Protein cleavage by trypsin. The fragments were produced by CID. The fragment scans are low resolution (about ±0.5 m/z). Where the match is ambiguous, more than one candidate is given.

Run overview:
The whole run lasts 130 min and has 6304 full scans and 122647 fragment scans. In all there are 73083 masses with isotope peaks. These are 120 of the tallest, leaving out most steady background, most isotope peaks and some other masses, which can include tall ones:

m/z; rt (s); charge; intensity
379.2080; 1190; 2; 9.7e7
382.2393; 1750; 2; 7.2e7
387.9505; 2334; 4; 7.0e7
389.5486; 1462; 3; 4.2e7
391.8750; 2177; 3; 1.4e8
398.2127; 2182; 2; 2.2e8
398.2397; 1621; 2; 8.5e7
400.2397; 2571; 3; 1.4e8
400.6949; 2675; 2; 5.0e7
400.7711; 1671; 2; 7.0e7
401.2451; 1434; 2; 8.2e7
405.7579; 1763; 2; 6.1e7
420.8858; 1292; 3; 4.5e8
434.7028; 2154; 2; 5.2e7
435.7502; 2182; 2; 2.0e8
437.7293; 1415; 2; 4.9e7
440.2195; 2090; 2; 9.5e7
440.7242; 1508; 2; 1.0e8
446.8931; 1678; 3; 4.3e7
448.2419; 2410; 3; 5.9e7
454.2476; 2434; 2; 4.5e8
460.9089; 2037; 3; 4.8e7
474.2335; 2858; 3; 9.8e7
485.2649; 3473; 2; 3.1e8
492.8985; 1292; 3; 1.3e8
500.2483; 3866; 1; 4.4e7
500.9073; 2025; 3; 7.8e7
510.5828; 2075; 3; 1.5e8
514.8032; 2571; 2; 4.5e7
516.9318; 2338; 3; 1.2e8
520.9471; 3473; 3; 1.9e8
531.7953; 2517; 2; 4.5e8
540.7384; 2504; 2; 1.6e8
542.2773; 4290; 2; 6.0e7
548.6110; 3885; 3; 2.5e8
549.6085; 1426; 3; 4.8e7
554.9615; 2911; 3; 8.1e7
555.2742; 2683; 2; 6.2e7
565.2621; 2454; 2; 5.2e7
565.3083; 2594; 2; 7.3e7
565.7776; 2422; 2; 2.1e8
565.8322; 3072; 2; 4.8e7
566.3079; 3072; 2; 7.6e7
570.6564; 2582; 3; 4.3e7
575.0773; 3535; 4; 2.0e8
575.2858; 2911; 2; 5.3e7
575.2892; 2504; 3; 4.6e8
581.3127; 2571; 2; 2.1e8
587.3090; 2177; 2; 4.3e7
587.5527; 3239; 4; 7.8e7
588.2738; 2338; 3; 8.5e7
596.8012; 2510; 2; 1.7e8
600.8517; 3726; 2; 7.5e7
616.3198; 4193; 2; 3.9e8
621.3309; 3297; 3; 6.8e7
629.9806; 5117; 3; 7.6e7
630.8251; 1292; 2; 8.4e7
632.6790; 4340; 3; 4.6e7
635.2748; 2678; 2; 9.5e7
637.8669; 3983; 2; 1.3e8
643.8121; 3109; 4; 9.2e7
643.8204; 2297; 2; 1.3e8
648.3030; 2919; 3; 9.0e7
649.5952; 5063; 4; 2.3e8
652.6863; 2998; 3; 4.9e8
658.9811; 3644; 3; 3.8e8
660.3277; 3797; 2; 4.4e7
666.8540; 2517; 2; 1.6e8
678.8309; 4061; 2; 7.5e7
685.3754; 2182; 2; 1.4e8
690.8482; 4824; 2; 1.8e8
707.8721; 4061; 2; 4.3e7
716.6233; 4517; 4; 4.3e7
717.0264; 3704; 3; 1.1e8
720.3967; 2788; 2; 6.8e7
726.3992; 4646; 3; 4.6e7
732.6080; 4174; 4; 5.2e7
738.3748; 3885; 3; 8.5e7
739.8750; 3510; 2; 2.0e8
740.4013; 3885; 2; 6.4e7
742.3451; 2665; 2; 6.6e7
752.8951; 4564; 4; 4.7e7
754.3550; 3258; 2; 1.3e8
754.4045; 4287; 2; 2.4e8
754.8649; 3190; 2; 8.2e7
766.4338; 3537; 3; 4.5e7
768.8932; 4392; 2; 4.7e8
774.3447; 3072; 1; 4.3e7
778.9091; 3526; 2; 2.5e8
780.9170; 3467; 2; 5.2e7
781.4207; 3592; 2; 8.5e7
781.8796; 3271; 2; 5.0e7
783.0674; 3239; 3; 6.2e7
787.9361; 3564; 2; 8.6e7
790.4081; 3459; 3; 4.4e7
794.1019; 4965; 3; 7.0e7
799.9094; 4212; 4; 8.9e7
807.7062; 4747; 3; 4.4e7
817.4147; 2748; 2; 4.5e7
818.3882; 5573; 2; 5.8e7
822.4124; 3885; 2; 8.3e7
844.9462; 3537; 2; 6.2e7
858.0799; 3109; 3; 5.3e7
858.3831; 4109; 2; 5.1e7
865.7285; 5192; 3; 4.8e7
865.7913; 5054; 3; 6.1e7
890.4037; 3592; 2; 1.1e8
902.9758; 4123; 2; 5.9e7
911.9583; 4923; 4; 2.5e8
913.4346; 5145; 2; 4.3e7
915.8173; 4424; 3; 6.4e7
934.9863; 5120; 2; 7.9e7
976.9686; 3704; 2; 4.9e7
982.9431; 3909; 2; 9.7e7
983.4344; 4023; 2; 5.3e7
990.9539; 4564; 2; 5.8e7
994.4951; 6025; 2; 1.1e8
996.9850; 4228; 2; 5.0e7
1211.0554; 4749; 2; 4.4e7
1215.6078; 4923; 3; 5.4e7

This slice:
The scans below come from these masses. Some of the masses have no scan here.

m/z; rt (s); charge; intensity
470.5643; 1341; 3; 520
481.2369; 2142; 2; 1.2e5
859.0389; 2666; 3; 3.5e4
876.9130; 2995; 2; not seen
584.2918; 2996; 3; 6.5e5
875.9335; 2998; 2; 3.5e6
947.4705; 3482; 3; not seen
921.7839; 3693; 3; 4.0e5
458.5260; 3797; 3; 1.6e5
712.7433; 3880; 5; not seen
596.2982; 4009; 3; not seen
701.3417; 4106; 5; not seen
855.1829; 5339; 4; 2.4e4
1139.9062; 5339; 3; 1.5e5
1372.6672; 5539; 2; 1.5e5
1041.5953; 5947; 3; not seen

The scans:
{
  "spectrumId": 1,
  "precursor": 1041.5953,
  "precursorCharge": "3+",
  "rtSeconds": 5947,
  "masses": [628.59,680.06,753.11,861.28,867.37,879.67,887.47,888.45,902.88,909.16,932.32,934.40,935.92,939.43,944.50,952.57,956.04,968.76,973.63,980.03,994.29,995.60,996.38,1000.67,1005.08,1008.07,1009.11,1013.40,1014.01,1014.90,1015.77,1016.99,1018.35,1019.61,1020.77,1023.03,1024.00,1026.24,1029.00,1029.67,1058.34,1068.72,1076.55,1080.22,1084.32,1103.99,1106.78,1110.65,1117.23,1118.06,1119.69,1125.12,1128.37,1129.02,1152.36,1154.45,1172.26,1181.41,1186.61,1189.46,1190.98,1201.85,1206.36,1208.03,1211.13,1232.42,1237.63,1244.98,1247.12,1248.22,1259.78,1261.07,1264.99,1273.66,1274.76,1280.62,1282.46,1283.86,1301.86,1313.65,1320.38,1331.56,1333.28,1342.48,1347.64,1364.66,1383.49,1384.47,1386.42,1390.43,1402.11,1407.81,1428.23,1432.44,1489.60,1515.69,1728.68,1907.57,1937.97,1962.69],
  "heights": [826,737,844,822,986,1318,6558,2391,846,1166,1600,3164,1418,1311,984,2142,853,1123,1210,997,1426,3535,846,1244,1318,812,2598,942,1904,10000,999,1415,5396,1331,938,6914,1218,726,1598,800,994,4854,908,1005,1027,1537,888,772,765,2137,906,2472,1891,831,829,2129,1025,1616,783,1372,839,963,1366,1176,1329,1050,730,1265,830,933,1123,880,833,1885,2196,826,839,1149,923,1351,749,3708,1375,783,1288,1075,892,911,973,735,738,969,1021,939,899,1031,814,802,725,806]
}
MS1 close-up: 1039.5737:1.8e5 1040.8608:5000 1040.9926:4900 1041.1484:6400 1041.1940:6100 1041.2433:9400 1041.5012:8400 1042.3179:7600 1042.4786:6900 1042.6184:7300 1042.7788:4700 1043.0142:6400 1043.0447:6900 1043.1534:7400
Candidates, best first: not identified

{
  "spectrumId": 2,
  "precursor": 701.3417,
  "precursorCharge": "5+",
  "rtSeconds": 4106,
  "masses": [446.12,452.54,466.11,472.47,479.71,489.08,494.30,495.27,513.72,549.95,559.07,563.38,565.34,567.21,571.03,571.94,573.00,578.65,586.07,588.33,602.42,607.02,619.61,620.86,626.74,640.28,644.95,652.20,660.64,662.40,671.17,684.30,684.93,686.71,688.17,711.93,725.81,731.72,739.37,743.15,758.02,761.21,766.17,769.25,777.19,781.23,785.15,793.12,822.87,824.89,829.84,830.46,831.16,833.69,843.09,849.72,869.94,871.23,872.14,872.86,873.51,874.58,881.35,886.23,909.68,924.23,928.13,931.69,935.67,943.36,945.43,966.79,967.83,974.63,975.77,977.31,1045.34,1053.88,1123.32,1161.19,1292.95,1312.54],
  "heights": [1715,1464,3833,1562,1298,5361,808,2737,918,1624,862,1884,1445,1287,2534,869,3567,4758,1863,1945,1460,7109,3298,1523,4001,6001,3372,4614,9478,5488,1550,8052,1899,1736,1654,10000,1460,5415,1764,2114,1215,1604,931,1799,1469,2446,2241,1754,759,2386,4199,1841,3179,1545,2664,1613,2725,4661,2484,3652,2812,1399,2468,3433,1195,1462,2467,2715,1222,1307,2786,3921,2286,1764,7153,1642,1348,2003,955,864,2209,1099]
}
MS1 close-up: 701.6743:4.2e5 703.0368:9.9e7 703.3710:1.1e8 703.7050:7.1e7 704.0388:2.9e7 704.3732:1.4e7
Candidates, best first:
1) KEGSSHNWQHITDQIGMFCFTGLKPEQVER: 0.80
Identified fragments: {"472.47": "b5-NH3", "660.64": "y5", "761.21": "b13++", "928.13": "y16++", "975.77": "b17++"}

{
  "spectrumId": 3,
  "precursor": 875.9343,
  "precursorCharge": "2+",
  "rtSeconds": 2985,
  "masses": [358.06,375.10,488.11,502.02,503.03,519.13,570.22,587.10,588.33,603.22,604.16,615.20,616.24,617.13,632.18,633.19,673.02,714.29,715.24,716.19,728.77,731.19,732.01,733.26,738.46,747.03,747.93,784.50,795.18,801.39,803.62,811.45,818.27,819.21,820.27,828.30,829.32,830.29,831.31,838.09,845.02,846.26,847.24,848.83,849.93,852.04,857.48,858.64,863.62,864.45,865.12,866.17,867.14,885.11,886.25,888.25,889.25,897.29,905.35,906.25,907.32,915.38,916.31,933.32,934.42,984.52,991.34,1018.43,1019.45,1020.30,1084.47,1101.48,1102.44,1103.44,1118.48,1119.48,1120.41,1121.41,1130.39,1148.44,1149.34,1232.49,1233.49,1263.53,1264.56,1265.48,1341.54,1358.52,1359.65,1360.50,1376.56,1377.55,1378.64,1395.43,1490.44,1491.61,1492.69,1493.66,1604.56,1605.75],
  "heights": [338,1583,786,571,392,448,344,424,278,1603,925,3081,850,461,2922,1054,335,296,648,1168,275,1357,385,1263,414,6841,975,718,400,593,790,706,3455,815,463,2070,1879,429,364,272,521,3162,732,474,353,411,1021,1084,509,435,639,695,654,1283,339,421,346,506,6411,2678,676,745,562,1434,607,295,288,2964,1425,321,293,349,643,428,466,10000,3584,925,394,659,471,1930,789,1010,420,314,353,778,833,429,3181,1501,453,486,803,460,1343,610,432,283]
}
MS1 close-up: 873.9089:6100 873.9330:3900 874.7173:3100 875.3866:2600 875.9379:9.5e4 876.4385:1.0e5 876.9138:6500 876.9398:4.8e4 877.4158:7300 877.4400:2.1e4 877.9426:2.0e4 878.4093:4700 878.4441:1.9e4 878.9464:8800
Candidates, best first:
1) SGNPYITLSSQDINNK: 0.99
Identified fragments: {"358.06": "y3-NH3", "375.10": "y3", "488.11": "y4", "502.02": "b5-NH3", "519.13": "b5", "603.22": "y5", "615.20": "b6-NH3", "616.24": "b6-NH3 iso1", "632.18": "b6", "633.19": "b6 iso1", "714.29": "y6-NH3", "715.24": "b7-H2O", "716.19": "b7-NH3", "731.19": "y6", "732.01": "y6 iso1", "733.26": "b7", "747.03": "y13++", "818.27": "y7", "819.21": "y7 iso1", "828.30": "b8-H2O", "846.26": "b8", "847.24": "b8 iso1", "888.25": "y8-NH3", "905.35": "y8", "906.25": "y8 iso1", "915.38": "b9-H2O", "933.32": "b9", "934.42": "b9 iso1", "1018.43": "y9", "1019.45": "y9 iso1", "1101.48": "y10-H2O", "1102.44": "y10-NH3", "1103.44": "y10-NH3 iso1", "1119.48": "y10", "1120.41": "y10 iso1", "1130.39": "b11-H2O", "1148.44": "b11", "1149.34": "b11 iso1", "1232.49": "y11", "1233.49": "y11 iso1", "1263.53": "b12", "1264.56": "b12 iso1", "1358.52": "b13-H2O", "1376.56": "b13", "1377.55": "b13 iso1", "1492.69": "y13", "1493.66": "y13 iso1"}

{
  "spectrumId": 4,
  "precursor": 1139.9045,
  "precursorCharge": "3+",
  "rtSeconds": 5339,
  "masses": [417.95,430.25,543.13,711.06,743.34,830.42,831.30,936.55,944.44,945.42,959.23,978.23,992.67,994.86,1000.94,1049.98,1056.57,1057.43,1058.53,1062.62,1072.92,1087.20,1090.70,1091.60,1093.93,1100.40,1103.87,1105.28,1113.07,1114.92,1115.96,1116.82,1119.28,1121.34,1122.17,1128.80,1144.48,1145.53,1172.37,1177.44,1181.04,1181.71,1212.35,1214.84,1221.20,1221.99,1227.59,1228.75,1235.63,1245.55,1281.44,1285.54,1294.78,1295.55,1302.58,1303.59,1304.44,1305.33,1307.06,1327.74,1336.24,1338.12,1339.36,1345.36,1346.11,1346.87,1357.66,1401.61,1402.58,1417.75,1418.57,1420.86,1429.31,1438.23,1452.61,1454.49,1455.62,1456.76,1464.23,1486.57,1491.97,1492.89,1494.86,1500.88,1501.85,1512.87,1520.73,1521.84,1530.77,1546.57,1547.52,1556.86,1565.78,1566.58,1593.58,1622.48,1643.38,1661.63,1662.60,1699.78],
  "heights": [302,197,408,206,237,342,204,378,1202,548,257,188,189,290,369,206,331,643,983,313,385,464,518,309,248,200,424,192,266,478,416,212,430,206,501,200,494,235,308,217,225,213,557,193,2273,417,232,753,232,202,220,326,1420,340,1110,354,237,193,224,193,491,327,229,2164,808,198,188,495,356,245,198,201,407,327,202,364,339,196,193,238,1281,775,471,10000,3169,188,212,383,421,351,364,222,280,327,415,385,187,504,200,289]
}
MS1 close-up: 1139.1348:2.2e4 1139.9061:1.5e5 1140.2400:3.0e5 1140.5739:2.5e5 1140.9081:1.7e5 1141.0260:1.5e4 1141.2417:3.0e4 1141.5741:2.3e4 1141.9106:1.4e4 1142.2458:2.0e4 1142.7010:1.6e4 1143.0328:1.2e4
Candidates, best first:
1) MTGQPTITFPISHTMLDEDGTSLNSSILAALR: 0.99
Identified fragments: {"417.95": "b4", "543.13": "y5", "743.34": "y7", "830.42": "y8", "944.44": "y9", "945.42": "y9 iso1", "1058.53": "b19++", "1144.48": "y11", "1145.53": "y11 iso1", "1181.04": "b22++", "1221.20": "y23++", "1227.59": "y12-H2O", "1245.55": "y12", "1294.78": "y24++ or b24++", "1302.58": "y13", "1303.59": "y13 iso1", "1338.12": "b25++", "1345.36": "y25++", "1401.61": "y26++", "1417.75": "y14", "1418.57": "y14 iso1", "1491.97": "y28-H2O++ or y28-NH3++", "1500.88": "y28++", "1546.57": "y15", "1547.52": "y15 iso1", "1565.78": "b30++", "1661.63": "y16", "1662.60": "y16 iso1"}

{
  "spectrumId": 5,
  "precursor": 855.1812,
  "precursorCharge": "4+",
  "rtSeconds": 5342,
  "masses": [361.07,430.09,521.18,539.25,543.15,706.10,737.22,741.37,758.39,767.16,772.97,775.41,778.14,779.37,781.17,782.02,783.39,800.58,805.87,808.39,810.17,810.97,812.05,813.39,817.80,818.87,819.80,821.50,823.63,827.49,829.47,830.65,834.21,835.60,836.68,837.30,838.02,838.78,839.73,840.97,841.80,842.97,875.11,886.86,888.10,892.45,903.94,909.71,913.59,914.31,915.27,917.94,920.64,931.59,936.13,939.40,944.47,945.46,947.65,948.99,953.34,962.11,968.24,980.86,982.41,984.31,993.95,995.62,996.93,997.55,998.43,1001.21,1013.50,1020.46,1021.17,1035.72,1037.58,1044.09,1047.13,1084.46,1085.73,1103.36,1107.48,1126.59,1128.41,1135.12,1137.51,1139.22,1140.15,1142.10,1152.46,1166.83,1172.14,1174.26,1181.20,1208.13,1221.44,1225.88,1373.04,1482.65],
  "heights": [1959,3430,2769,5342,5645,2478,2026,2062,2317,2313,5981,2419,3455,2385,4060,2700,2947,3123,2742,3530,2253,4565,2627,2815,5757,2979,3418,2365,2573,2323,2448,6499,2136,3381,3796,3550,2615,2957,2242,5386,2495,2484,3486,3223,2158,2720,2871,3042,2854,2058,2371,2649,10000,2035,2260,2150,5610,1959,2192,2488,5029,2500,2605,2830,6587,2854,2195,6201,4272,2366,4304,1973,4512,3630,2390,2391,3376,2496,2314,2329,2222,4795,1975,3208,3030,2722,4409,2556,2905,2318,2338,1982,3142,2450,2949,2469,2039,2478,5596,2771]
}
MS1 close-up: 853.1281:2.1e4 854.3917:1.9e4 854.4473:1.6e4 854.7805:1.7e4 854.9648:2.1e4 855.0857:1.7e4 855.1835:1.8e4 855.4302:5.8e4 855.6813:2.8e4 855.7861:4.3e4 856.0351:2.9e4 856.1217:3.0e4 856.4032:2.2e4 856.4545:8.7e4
The same neutral mass as scan 4, at another charge and at about the same time. Shared peaks include that scan's b22++, y5, y8, y9 and y23++.
Candidates, best first:
1) MTGQPTITFPISHTMLDEDGTSLNSSILAALR: 0.90
Identified fragments: {"430.09": "y4", "543.15": "y5", "830.65": "y8", "944.47": "y9", "945.46": "y9 iso1", "953.34": "y18++", "1001.21": "b18++ or y28+++", "1137.51": "b21++", "1181.20": "b22++", "1221.44": "y23++"}

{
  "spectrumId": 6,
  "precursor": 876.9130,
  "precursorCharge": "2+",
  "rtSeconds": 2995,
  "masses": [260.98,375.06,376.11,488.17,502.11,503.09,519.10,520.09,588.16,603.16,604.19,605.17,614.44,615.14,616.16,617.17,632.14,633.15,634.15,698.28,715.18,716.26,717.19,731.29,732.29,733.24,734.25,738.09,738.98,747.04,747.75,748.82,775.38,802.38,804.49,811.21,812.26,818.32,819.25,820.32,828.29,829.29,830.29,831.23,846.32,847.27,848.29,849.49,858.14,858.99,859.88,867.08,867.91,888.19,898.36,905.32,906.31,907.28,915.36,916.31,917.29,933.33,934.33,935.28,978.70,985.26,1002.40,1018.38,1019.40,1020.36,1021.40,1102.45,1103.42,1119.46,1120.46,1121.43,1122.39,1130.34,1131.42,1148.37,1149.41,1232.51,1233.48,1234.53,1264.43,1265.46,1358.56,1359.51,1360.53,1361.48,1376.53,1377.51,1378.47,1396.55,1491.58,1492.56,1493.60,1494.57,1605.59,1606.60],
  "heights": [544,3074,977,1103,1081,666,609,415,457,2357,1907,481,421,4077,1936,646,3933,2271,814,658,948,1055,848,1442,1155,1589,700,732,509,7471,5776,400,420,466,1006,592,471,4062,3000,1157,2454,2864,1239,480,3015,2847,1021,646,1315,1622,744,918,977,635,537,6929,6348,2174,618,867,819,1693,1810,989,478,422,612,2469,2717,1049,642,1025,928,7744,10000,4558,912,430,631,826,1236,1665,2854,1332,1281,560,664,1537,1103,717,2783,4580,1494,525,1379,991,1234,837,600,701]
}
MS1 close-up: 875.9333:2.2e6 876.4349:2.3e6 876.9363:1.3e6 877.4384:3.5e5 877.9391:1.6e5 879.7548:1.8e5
Candidates, best first:
1) SGN(deam)PYITLSSQDIN(deam)NK: 0.45
2) SGN(deam)PYITLSSQDINN(deam)K: 0.30
3) SGN(deam)PYITLSSQ(deam)DINNK: 0.05
Identified fragments for the leading candidate: {"260.98": "y2", "502.11": "b5-H2O", "520.09": "b5", "604.19": "y5", "615.14": "b6-H2O", "633.15": "b6", "634.15": "b6 iso1", "715.18": "y6-NH3", "716.26": "b7-H2O", "734.25": "b7", "747.75": "y13++", "802.38": "y7-NH3", "829.29": "b8-H2O", "867.91": "p-H2O++", "888.19": "y8-H2O", "906.31": "y8", "907.28": "y8 iso1", "916.31": "b9-H2O", "934.33": "b9", "935.28": "b9 iso1", "1002.40": "y9-NH3", "1019.40": "y9", "1020.36": "y9 iso1", "1021.40": "b10", "1102.45": "y10-H2O", "1120.46": "y10", "1121.43": "y10 iso1", "1131.42": "b11-H2O", "1149.41": "b11", "1233.48": "y11", "1234.53": "y11 iso1", "1264.43": "b12", "1265.46": "b12 iso1", "1359.51": "b13-H2O", "1377.51": "b13", "1378.47": "b13 iso1", "1396.55": "y12", "1492.56": "b14", "1493.60": "y13", "1494.57": "y13 iso1", "1606.60": "b15"}

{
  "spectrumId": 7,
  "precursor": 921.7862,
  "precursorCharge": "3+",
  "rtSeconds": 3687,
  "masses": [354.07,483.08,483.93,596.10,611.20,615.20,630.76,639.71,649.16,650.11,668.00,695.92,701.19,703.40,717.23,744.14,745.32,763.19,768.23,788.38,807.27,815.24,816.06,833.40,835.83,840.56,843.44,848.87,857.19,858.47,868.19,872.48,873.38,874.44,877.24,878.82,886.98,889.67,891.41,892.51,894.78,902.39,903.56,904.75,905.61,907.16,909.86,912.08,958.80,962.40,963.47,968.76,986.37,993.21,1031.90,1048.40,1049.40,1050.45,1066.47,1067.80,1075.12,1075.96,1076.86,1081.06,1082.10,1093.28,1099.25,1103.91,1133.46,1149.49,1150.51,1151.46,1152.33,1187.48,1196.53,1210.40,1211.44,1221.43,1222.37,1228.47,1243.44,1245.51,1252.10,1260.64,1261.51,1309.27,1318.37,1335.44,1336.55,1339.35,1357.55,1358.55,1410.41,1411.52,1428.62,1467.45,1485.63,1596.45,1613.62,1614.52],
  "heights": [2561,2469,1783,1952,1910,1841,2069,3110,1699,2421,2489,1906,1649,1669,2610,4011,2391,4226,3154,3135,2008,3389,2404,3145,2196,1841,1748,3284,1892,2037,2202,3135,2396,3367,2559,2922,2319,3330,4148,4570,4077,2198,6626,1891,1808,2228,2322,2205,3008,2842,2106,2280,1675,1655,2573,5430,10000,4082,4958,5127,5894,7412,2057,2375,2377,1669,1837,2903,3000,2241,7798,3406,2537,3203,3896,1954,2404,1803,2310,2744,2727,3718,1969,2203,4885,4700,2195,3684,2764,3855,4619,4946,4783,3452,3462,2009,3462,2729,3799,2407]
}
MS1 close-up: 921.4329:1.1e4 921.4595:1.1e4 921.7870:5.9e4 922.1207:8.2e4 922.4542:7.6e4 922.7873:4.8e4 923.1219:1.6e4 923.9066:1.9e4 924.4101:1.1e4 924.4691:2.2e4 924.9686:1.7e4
Candidates, best first:
1) ELEEISERLEEAGGATSAQIEMN(deam)KK: 0.85
2) ELEEISERLEEAGGATSAQ(deam)IEMNKK: 0.10
Identified fragments for the leading candidate: {"354.07": "b3-H2O", "483.08": "b4-H2O", "596.10": "b5-H2O", "611.20": "y11++", "630.76": "y12-H2O++", "639.71": "y12++", "650.11": "y5", "701.19": "b6", "763.19": "y6", "768.23": "y15++", "807.27": "b15++", "878.82": "y24+++", "889.67": "y17++", "891.41": "y7", "962.40": "y8", "963.47": "y8 iso1", "986.37": "b8", "1031.90": "y19++", "1049.40": "y9", "1050.45": "y9 iso1", "1075.96": "y20++", "1150.51": "y10", "1151.46": "y10 iso1", "1187.48": "b22++", "1196.53": "y22++", "1210.40": "b10-H2O", "1211.44": "b10-NH3", "1221.43": "y11", "1228.47": "b10", "1245.51": "b23++", "1252.10": "y23-H2O++", "1261.51": "y23++", "1309.27": "b24++", "1335.44": "y13", "1336.55": "y13 iso1", "1357.55": "b11", "1428.62": "b12", "1485.63": "b13", "1613.62": "b15", "1614.52": "b15 iso1"}

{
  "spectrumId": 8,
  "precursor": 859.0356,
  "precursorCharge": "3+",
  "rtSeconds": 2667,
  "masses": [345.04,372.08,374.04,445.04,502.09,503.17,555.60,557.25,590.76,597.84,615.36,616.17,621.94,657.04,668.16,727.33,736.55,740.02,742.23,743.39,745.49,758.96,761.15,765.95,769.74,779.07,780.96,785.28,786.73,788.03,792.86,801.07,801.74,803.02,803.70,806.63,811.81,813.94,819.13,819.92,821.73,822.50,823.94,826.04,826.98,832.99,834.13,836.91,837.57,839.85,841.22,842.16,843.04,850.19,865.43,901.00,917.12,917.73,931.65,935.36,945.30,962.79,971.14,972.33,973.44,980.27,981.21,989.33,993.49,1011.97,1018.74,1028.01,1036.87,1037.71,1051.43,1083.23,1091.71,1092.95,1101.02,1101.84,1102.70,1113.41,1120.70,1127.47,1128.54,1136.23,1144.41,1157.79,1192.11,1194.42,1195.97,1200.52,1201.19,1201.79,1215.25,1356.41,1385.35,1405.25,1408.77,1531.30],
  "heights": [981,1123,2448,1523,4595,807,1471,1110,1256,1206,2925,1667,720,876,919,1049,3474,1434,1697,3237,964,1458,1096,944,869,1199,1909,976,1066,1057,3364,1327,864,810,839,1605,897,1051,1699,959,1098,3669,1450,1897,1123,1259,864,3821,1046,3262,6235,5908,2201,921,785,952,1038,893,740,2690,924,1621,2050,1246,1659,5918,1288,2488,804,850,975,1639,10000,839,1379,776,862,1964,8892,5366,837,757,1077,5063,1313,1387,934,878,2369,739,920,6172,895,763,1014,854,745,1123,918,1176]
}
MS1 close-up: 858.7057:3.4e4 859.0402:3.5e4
Candidates, best first:
1) RPSPDDDLTDEDNDDMQLQAQR with an M+1 precursor: 0.85
Identified fragments: {"372.08": "y6++", "374.04": "y3", "502.09": "y4", "503.17": "y4 iso1", "615.36": "y5", "668.16": "b6", "743.39": "y6", "839.85": "y14++", "980.27": "b17++", "989.33": "y8", "1036.87": "b18++", "1101.02": "b19++", "1127.47": "b20-H2O++", "1200.52": "b21++", "1356.41": "b12"}

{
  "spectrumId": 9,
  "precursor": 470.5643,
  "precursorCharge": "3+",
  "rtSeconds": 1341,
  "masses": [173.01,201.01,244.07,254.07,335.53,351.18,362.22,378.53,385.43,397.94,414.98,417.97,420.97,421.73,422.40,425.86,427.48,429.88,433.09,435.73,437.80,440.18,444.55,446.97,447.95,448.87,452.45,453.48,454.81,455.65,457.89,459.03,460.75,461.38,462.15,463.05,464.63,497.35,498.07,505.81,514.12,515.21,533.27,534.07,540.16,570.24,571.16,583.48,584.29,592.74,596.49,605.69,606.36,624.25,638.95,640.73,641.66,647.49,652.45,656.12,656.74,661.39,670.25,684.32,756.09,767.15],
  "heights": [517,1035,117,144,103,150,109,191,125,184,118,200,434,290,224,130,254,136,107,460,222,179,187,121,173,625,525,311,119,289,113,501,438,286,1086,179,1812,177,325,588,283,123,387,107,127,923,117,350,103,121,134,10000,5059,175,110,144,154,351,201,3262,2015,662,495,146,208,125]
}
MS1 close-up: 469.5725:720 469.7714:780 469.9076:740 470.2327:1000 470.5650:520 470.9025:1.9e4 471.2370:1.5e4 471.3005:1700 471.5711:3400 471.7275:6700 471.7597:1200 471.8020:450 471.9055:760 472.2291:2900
Candidates, best first:
1) AEAEGPGGGGGGLQPR: 0.40
Identified fragments: {"173.01": "a2", "201.01": "b2", "464.63": "p-H2O+++", "605.69": "y14++"}

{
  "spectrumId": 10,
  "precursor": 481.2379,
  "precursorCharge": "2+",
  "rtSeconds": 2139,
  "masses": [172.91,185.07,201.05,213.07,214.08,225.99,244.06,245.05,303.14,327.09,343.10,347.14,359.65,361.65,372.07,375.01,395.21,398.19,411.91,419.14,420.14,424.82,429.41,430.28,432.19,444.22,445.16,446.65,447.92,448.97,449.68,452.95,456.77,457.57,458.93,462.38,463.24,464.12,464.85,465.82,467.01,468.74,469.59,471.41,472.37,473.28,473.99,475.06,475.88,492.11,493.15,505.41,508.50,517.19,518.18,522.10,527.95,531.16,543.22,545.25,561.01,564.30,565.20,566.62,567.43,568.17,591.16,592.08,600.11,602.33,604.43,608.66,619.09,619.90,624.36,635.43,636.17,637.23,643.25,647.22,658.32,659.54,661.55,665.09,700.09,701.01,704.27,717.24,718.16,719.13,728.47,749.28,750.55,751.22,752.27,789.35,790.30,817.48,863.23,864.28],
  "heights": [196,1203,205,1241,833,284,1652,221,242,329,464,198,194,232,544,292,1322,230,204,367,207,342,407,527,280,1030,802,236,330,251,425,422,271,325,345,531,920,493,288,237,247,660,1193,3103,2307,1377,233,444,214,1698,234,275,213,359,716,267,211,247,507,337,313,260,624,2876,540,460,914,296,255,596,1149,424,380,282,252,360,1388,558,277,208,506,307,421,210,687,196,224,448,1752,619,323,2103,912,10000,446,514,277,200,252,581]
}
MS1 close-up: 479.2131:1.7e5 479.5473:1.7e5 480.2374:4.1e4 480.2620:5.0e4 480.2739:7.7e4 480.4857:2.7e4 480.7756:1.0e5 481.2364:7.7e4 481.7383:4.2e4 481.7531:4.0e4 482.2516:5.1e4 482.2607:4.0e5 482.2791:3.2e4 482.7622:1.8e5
Candidates, best first:
1) GDMDVTVPK: 0.85
2) GDMDISVPK: 0.05
Identified fragments for the leading candidate: {"172.91": "b2", "244.06": "y2", "343.10": "y3", "395.21": "y7++", "419.14": "b4", "444.22": "y4", "518.18": "b5", "543.22": "y5", "591.16": "a6", "619.09": "b6", "658.32": "y6", "718.16": "b7", "719.13": "b7 iso1", "789.35": "y7", "790.30": "y7 iso1"}

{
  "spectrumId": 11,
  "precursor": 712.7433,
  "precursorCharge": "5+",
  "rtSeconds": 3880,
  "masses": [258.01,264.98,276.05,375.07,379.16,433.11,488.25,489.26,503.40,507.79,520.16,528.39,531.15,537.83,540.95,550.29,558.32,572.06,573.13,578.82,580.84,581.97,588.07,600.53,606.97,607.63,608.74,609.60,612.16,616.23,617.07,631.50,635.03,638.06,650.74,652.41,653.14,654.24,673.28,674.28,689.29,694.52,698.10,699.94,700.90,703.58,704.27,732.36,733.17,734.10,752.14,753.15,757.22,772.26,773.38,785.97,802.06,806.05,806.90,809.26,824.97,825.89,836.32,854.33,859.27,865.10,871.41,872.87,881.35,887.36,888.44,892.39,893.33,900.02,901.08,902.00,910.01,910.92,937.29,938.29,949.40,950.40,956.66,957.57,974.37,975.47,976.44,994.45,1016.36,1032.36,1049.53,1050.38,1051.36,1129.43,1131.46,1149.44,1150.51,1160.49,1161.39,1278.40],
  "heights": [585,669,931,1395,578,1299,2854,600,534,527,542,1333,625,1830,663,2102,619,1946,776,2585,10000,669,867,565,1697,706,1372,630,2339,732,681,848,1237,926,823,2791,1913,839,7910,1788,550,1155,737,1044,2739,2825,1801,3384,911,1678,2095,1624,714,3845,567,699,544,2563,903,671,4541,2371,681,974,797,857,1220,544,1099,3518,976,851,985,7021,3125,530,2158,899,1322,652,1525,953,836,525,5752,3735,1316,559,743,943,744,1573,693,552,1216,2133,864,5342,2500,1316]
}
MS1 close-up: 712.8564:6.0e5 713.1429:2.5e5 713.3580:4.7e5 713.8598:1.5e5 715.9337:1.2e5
Candidates, best first:
1) KEGSSHNWQHITDQIGMFC(cam)FTGLKPEQVER: 0.99
Identified fragments: {"258.01": "b2", "379.16": "y6++", "531.15": "y4", "578.82": "y10++", "699.94": "b18+++", "703.58": "b12++", "732.36": "y12++", "757.22": "y6", "806.05": "y13++", "824.97": "b14++", "871.41": "y14++", "881.35": "b15++", "900.02": "y15++", "910.01": "b16++", "956.66": "y16++"}

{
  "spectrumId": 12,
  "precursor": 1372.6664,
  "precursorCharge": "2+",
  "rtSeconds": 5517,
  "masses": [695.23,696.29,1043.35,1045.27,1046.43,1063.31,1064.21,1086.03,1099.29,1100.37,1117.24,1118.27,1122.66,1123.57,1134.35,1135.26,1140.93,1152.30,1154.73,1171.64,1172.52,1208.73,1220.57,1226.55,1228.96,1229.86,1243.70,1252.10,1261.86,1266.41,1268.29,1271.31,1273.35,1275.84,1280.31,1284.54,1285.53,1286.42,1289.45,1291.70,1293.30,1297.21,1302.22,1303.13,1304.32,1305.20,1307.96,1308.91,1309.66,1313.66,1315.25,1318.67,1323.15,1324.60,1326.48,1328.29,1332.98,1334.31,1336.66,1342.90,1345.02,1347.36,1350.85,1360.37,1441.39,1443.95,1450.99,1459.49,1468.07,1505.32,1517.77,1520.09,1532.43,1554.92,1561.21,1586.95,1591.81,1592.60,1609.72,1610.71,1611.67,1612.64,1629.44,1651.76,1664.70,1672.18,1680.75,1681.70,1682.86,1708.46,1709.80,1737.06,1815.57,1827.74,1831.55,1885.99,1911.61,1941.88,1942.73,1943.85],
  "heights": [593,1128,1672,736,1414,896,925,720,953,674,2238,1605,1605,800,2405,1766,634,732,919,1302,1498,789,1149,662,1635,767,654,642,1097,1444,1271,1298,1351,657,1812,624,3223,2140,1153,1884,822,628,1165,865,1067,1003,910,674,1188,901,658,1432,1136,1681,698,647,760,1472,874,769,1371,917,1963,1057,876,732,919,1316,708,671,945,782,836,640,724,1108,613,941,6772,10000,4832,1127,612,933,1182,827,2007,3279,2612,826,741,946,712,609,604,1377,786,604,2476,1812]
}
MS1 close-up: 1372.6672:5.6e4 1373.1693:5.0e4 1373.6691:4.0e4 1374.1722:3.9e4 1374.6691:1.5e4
Candidates, best first:
1) DATN(deam)VGDEGGFAPNILENNEALELLK: 0.55
2) DATNVGDEGGFAPN(deam)ILENNEALELLK: 0.15
Identified fragments for the leading candidate: {"1043.35": "y9", "1064.21": "b11", "1117.24": "b12-H2O", "1171.64": "y22++", "1172.52": "y10", "1228.96": "y23++", "1285.53": "y11", "1286.42": "y11 iso1", "1315.25": "y25++", "1441.39": "b15-H2O", "1459.49": "b15", "1591.81": "y14-H2O", "1609.72": "y14", "1680.75": "y15", "1815.57": "b18", "1827.74": "y16", "1911.61": "b19-H2O", "1941.88": "y18"}

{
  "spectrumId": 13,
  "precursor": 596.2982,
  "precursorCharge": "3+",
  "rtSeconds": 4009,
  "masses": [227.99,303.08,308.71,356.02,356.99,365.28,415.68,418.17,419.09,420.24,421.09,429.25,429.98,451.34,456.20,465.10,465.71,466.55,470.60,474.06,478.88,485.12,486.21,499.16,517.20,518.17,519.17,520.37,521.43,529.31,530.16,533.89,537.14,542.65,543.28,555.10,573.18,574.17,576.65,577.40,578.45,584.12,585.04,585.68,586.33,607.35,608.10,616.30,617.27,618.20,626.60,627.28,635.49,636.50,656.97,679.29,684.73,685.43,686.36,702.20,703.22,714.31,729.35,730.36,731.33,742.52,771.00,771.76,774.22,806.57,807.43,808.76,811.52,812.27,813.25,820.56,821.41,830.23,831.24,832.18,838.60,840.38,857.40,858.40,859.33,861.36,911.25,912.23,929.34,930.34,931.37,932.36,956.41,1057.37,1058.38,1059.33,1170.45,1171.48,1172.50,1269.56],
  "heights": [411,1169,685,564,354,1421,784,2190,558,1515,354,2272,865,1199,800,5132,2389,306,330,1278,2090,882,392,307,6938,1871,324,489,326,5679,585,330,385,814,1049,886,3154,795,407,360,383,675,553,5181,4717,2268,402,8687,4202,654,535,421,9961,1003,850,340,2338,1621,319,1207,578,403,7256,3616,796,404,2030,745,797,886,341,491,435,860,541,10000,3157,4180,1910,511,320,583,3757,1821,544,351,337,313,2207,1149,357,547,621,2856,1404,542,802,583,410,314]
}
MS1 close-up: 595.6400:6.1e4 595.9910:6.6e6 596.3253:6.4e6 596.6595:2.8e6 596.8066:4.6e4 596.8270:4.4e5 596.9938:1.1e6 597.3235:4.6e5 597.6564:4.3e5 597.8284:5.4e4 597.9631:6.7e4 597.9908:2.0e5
Candidates, best first:
1) QEQEDNLAEITN(deam)LLR: 0.65
Identified fragments: {"420.24": "b7-H2O++", "429.25": "b7++", "429.98": "y7++", "465.10": "b8++", "465.71": "y8++", "529.31": "b9++", "585.68": "b10++", "684.73": "b12-H2O++", "830.23": "y14++", "857.40": "b7", "858.40": "b7 iso1", "1057.37": "b9", "1058.38": "b9 iso1", "1170.45": "b10", "1171.48": "b10 iso1"}

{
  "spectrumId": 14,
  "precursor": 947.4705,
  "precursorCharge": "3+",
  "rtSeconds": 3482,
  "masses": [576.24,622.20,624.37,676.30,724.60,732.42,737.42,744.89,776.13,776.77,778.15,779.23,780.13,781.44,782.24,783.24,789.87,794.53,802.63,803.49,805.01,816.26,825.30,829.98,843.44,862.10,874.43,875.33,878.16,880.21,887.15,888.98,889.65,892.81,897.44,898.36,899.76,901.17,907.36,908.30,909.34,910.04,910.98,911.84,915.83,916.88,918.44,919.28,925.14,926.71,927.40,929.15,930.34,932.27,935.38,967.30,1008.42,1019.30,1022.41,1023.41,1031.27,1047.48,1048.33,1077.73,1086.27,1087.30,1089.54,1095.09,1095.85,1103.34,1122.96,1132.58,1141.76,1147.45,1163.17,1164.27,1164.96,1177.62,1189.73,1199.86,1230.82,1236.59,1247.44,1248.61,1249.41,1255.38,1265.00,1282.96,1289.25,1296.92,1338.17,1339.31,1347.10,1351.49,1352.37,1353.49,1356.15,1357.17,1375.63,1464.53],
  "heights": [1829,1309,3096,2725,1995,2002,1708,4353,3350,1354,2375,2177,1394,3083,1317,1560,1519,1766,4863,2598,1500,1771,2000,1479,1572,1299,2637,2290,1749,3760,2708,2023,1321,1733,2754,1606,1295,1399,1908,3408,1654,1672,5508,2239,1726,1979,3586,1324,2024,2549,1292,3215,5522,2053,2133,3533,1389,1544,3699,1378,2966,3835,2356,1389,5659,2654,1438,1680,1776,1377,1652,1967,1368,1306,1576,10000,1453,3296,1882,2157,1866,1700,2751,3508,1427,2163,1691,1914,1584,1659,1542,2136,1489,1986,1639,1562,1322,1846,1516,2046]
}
Candidates, best first:
1) ALQEAHQ(deam)QTLDDLQAEEDKVNTLTK with an M+1 precursor: 0.90
Identified fragments: {"576.24": "y5", "624.37": "y11++", "676.30": "b12++", "744.89": "y13++", "802.63": "y14++", "907.36": "b8", "918.44": "y8", "919.28": "y8 iso1", "967.30": "y17++", "1008.42": "b9", "1031.27": "y18++", "1047.48": "y9", "1048.33": "y9 iso1", "1132.58": "b20++", "1164.27": "y20++", "1189.73": "b21++", "1199.86": "y21++", "1236.59": "b11", "1247.44": "y11", "1347.10": "b24++", "1351.49": "b12", "1352.37": "b12 iso1", "1375.63": "y12", "1464.53": "b13"}

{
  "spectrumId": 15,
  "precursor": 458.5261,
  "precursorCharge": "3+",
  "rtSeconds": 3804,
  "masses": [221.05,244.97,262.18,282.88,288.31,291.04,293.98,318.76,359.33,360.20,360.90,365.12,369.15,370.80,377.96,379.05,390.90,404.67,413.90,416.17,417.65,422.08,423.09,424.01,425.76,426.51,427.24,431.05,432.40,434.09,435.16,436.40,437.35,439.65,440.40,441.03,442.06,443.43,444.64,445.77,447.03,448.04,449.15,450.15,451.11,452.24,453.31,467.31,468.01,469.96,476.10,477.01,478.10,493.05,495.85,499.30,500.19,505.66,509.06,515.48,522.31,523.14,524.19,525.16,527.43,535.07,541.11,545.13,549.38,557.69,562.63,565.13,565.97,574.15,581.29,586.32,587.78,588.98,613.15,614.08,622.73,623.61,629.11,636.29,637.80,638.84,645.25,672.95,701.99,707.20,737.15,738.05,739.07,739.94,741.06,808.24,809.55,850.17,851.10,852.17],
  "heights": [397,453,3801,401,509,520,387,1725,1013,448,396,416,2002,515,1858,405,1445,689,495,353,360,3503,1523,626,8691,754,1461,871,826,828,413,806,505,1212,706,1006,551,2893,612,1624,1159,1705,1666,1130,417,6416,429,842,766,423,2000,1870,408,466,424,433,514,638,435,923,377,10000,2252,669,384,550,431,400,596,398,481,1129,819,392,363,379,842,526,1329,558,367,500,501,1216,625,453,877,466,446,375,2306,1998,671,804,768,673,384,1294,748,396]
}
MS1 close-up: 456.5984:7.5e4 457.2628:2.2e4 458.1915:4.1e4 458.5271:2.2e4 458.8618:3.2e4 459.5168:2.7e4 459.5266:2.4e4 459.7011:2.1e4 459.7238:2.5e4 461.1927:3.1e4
Candidates, best first:
1) NC(cam)M(ox)LTTLC(cam)C(cam)GK: 0.35
2) NC(cam)M(ox)LTTIC(cam)C(cam)GK: 0.35
Identified fragments for the leading candidate: {"318.76": "b5++", "369.15": "b6++", "422.08": "b3", "425.76": "b7++", "535.07": "b4", "636.29": "b5", "737.15": "b6", "850.17": "b7", "851.10": "b7 iso1"}

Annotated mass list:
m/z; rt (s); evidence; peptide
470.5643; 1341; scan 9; AEAEGPGGGGGGLQPR (only a guess)
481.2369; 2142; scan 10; GDMDVTVPK
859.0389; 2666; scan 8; RPSPDDDLTDEDNDDMQLQAQR with an M+1 precursor
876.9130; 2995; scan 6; SGN(deam)PYITLSSQDIN(deam)NK (site uncertain)
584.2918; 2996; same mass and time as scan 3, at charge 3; SGNPYITLSSQDINNK
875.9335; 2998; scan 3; SGNPYITLSSQDINNK
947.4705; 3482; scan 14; ALQEAHQ(deam)QTLDDLQAEEDKVNTLTK with an M+1 precursor
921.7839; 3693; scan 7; ELEEISERLEEAGGATSAQIEMN(deam)KK (site uncertain)
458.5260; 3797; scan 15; NC(cam)M(ox)LTTLC(cam)C(cam)GK (only a guess)
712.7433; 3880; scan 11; KEGSSHNWQHITDQIGMFC(cam)FTGLKPEQVER
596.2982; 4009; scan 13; QEQEDNLAEITN(deam)LLR (uncertain)
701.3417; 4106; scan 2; KEGSSHNWQHITDQIGMFCFTGLKPEQVER (uncertain)
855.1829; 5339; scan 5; MTGQPTITFPISHTMLDEDGTSLNSSILAALR
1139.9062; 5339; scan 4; MTGQPTITFPISHTMLDEDGTSLNSSILAALR
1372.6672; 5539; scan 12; DATN(deam)VGDEGGFAPNILENNEALELLK (uncertain)
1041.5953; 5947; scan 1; unlabelled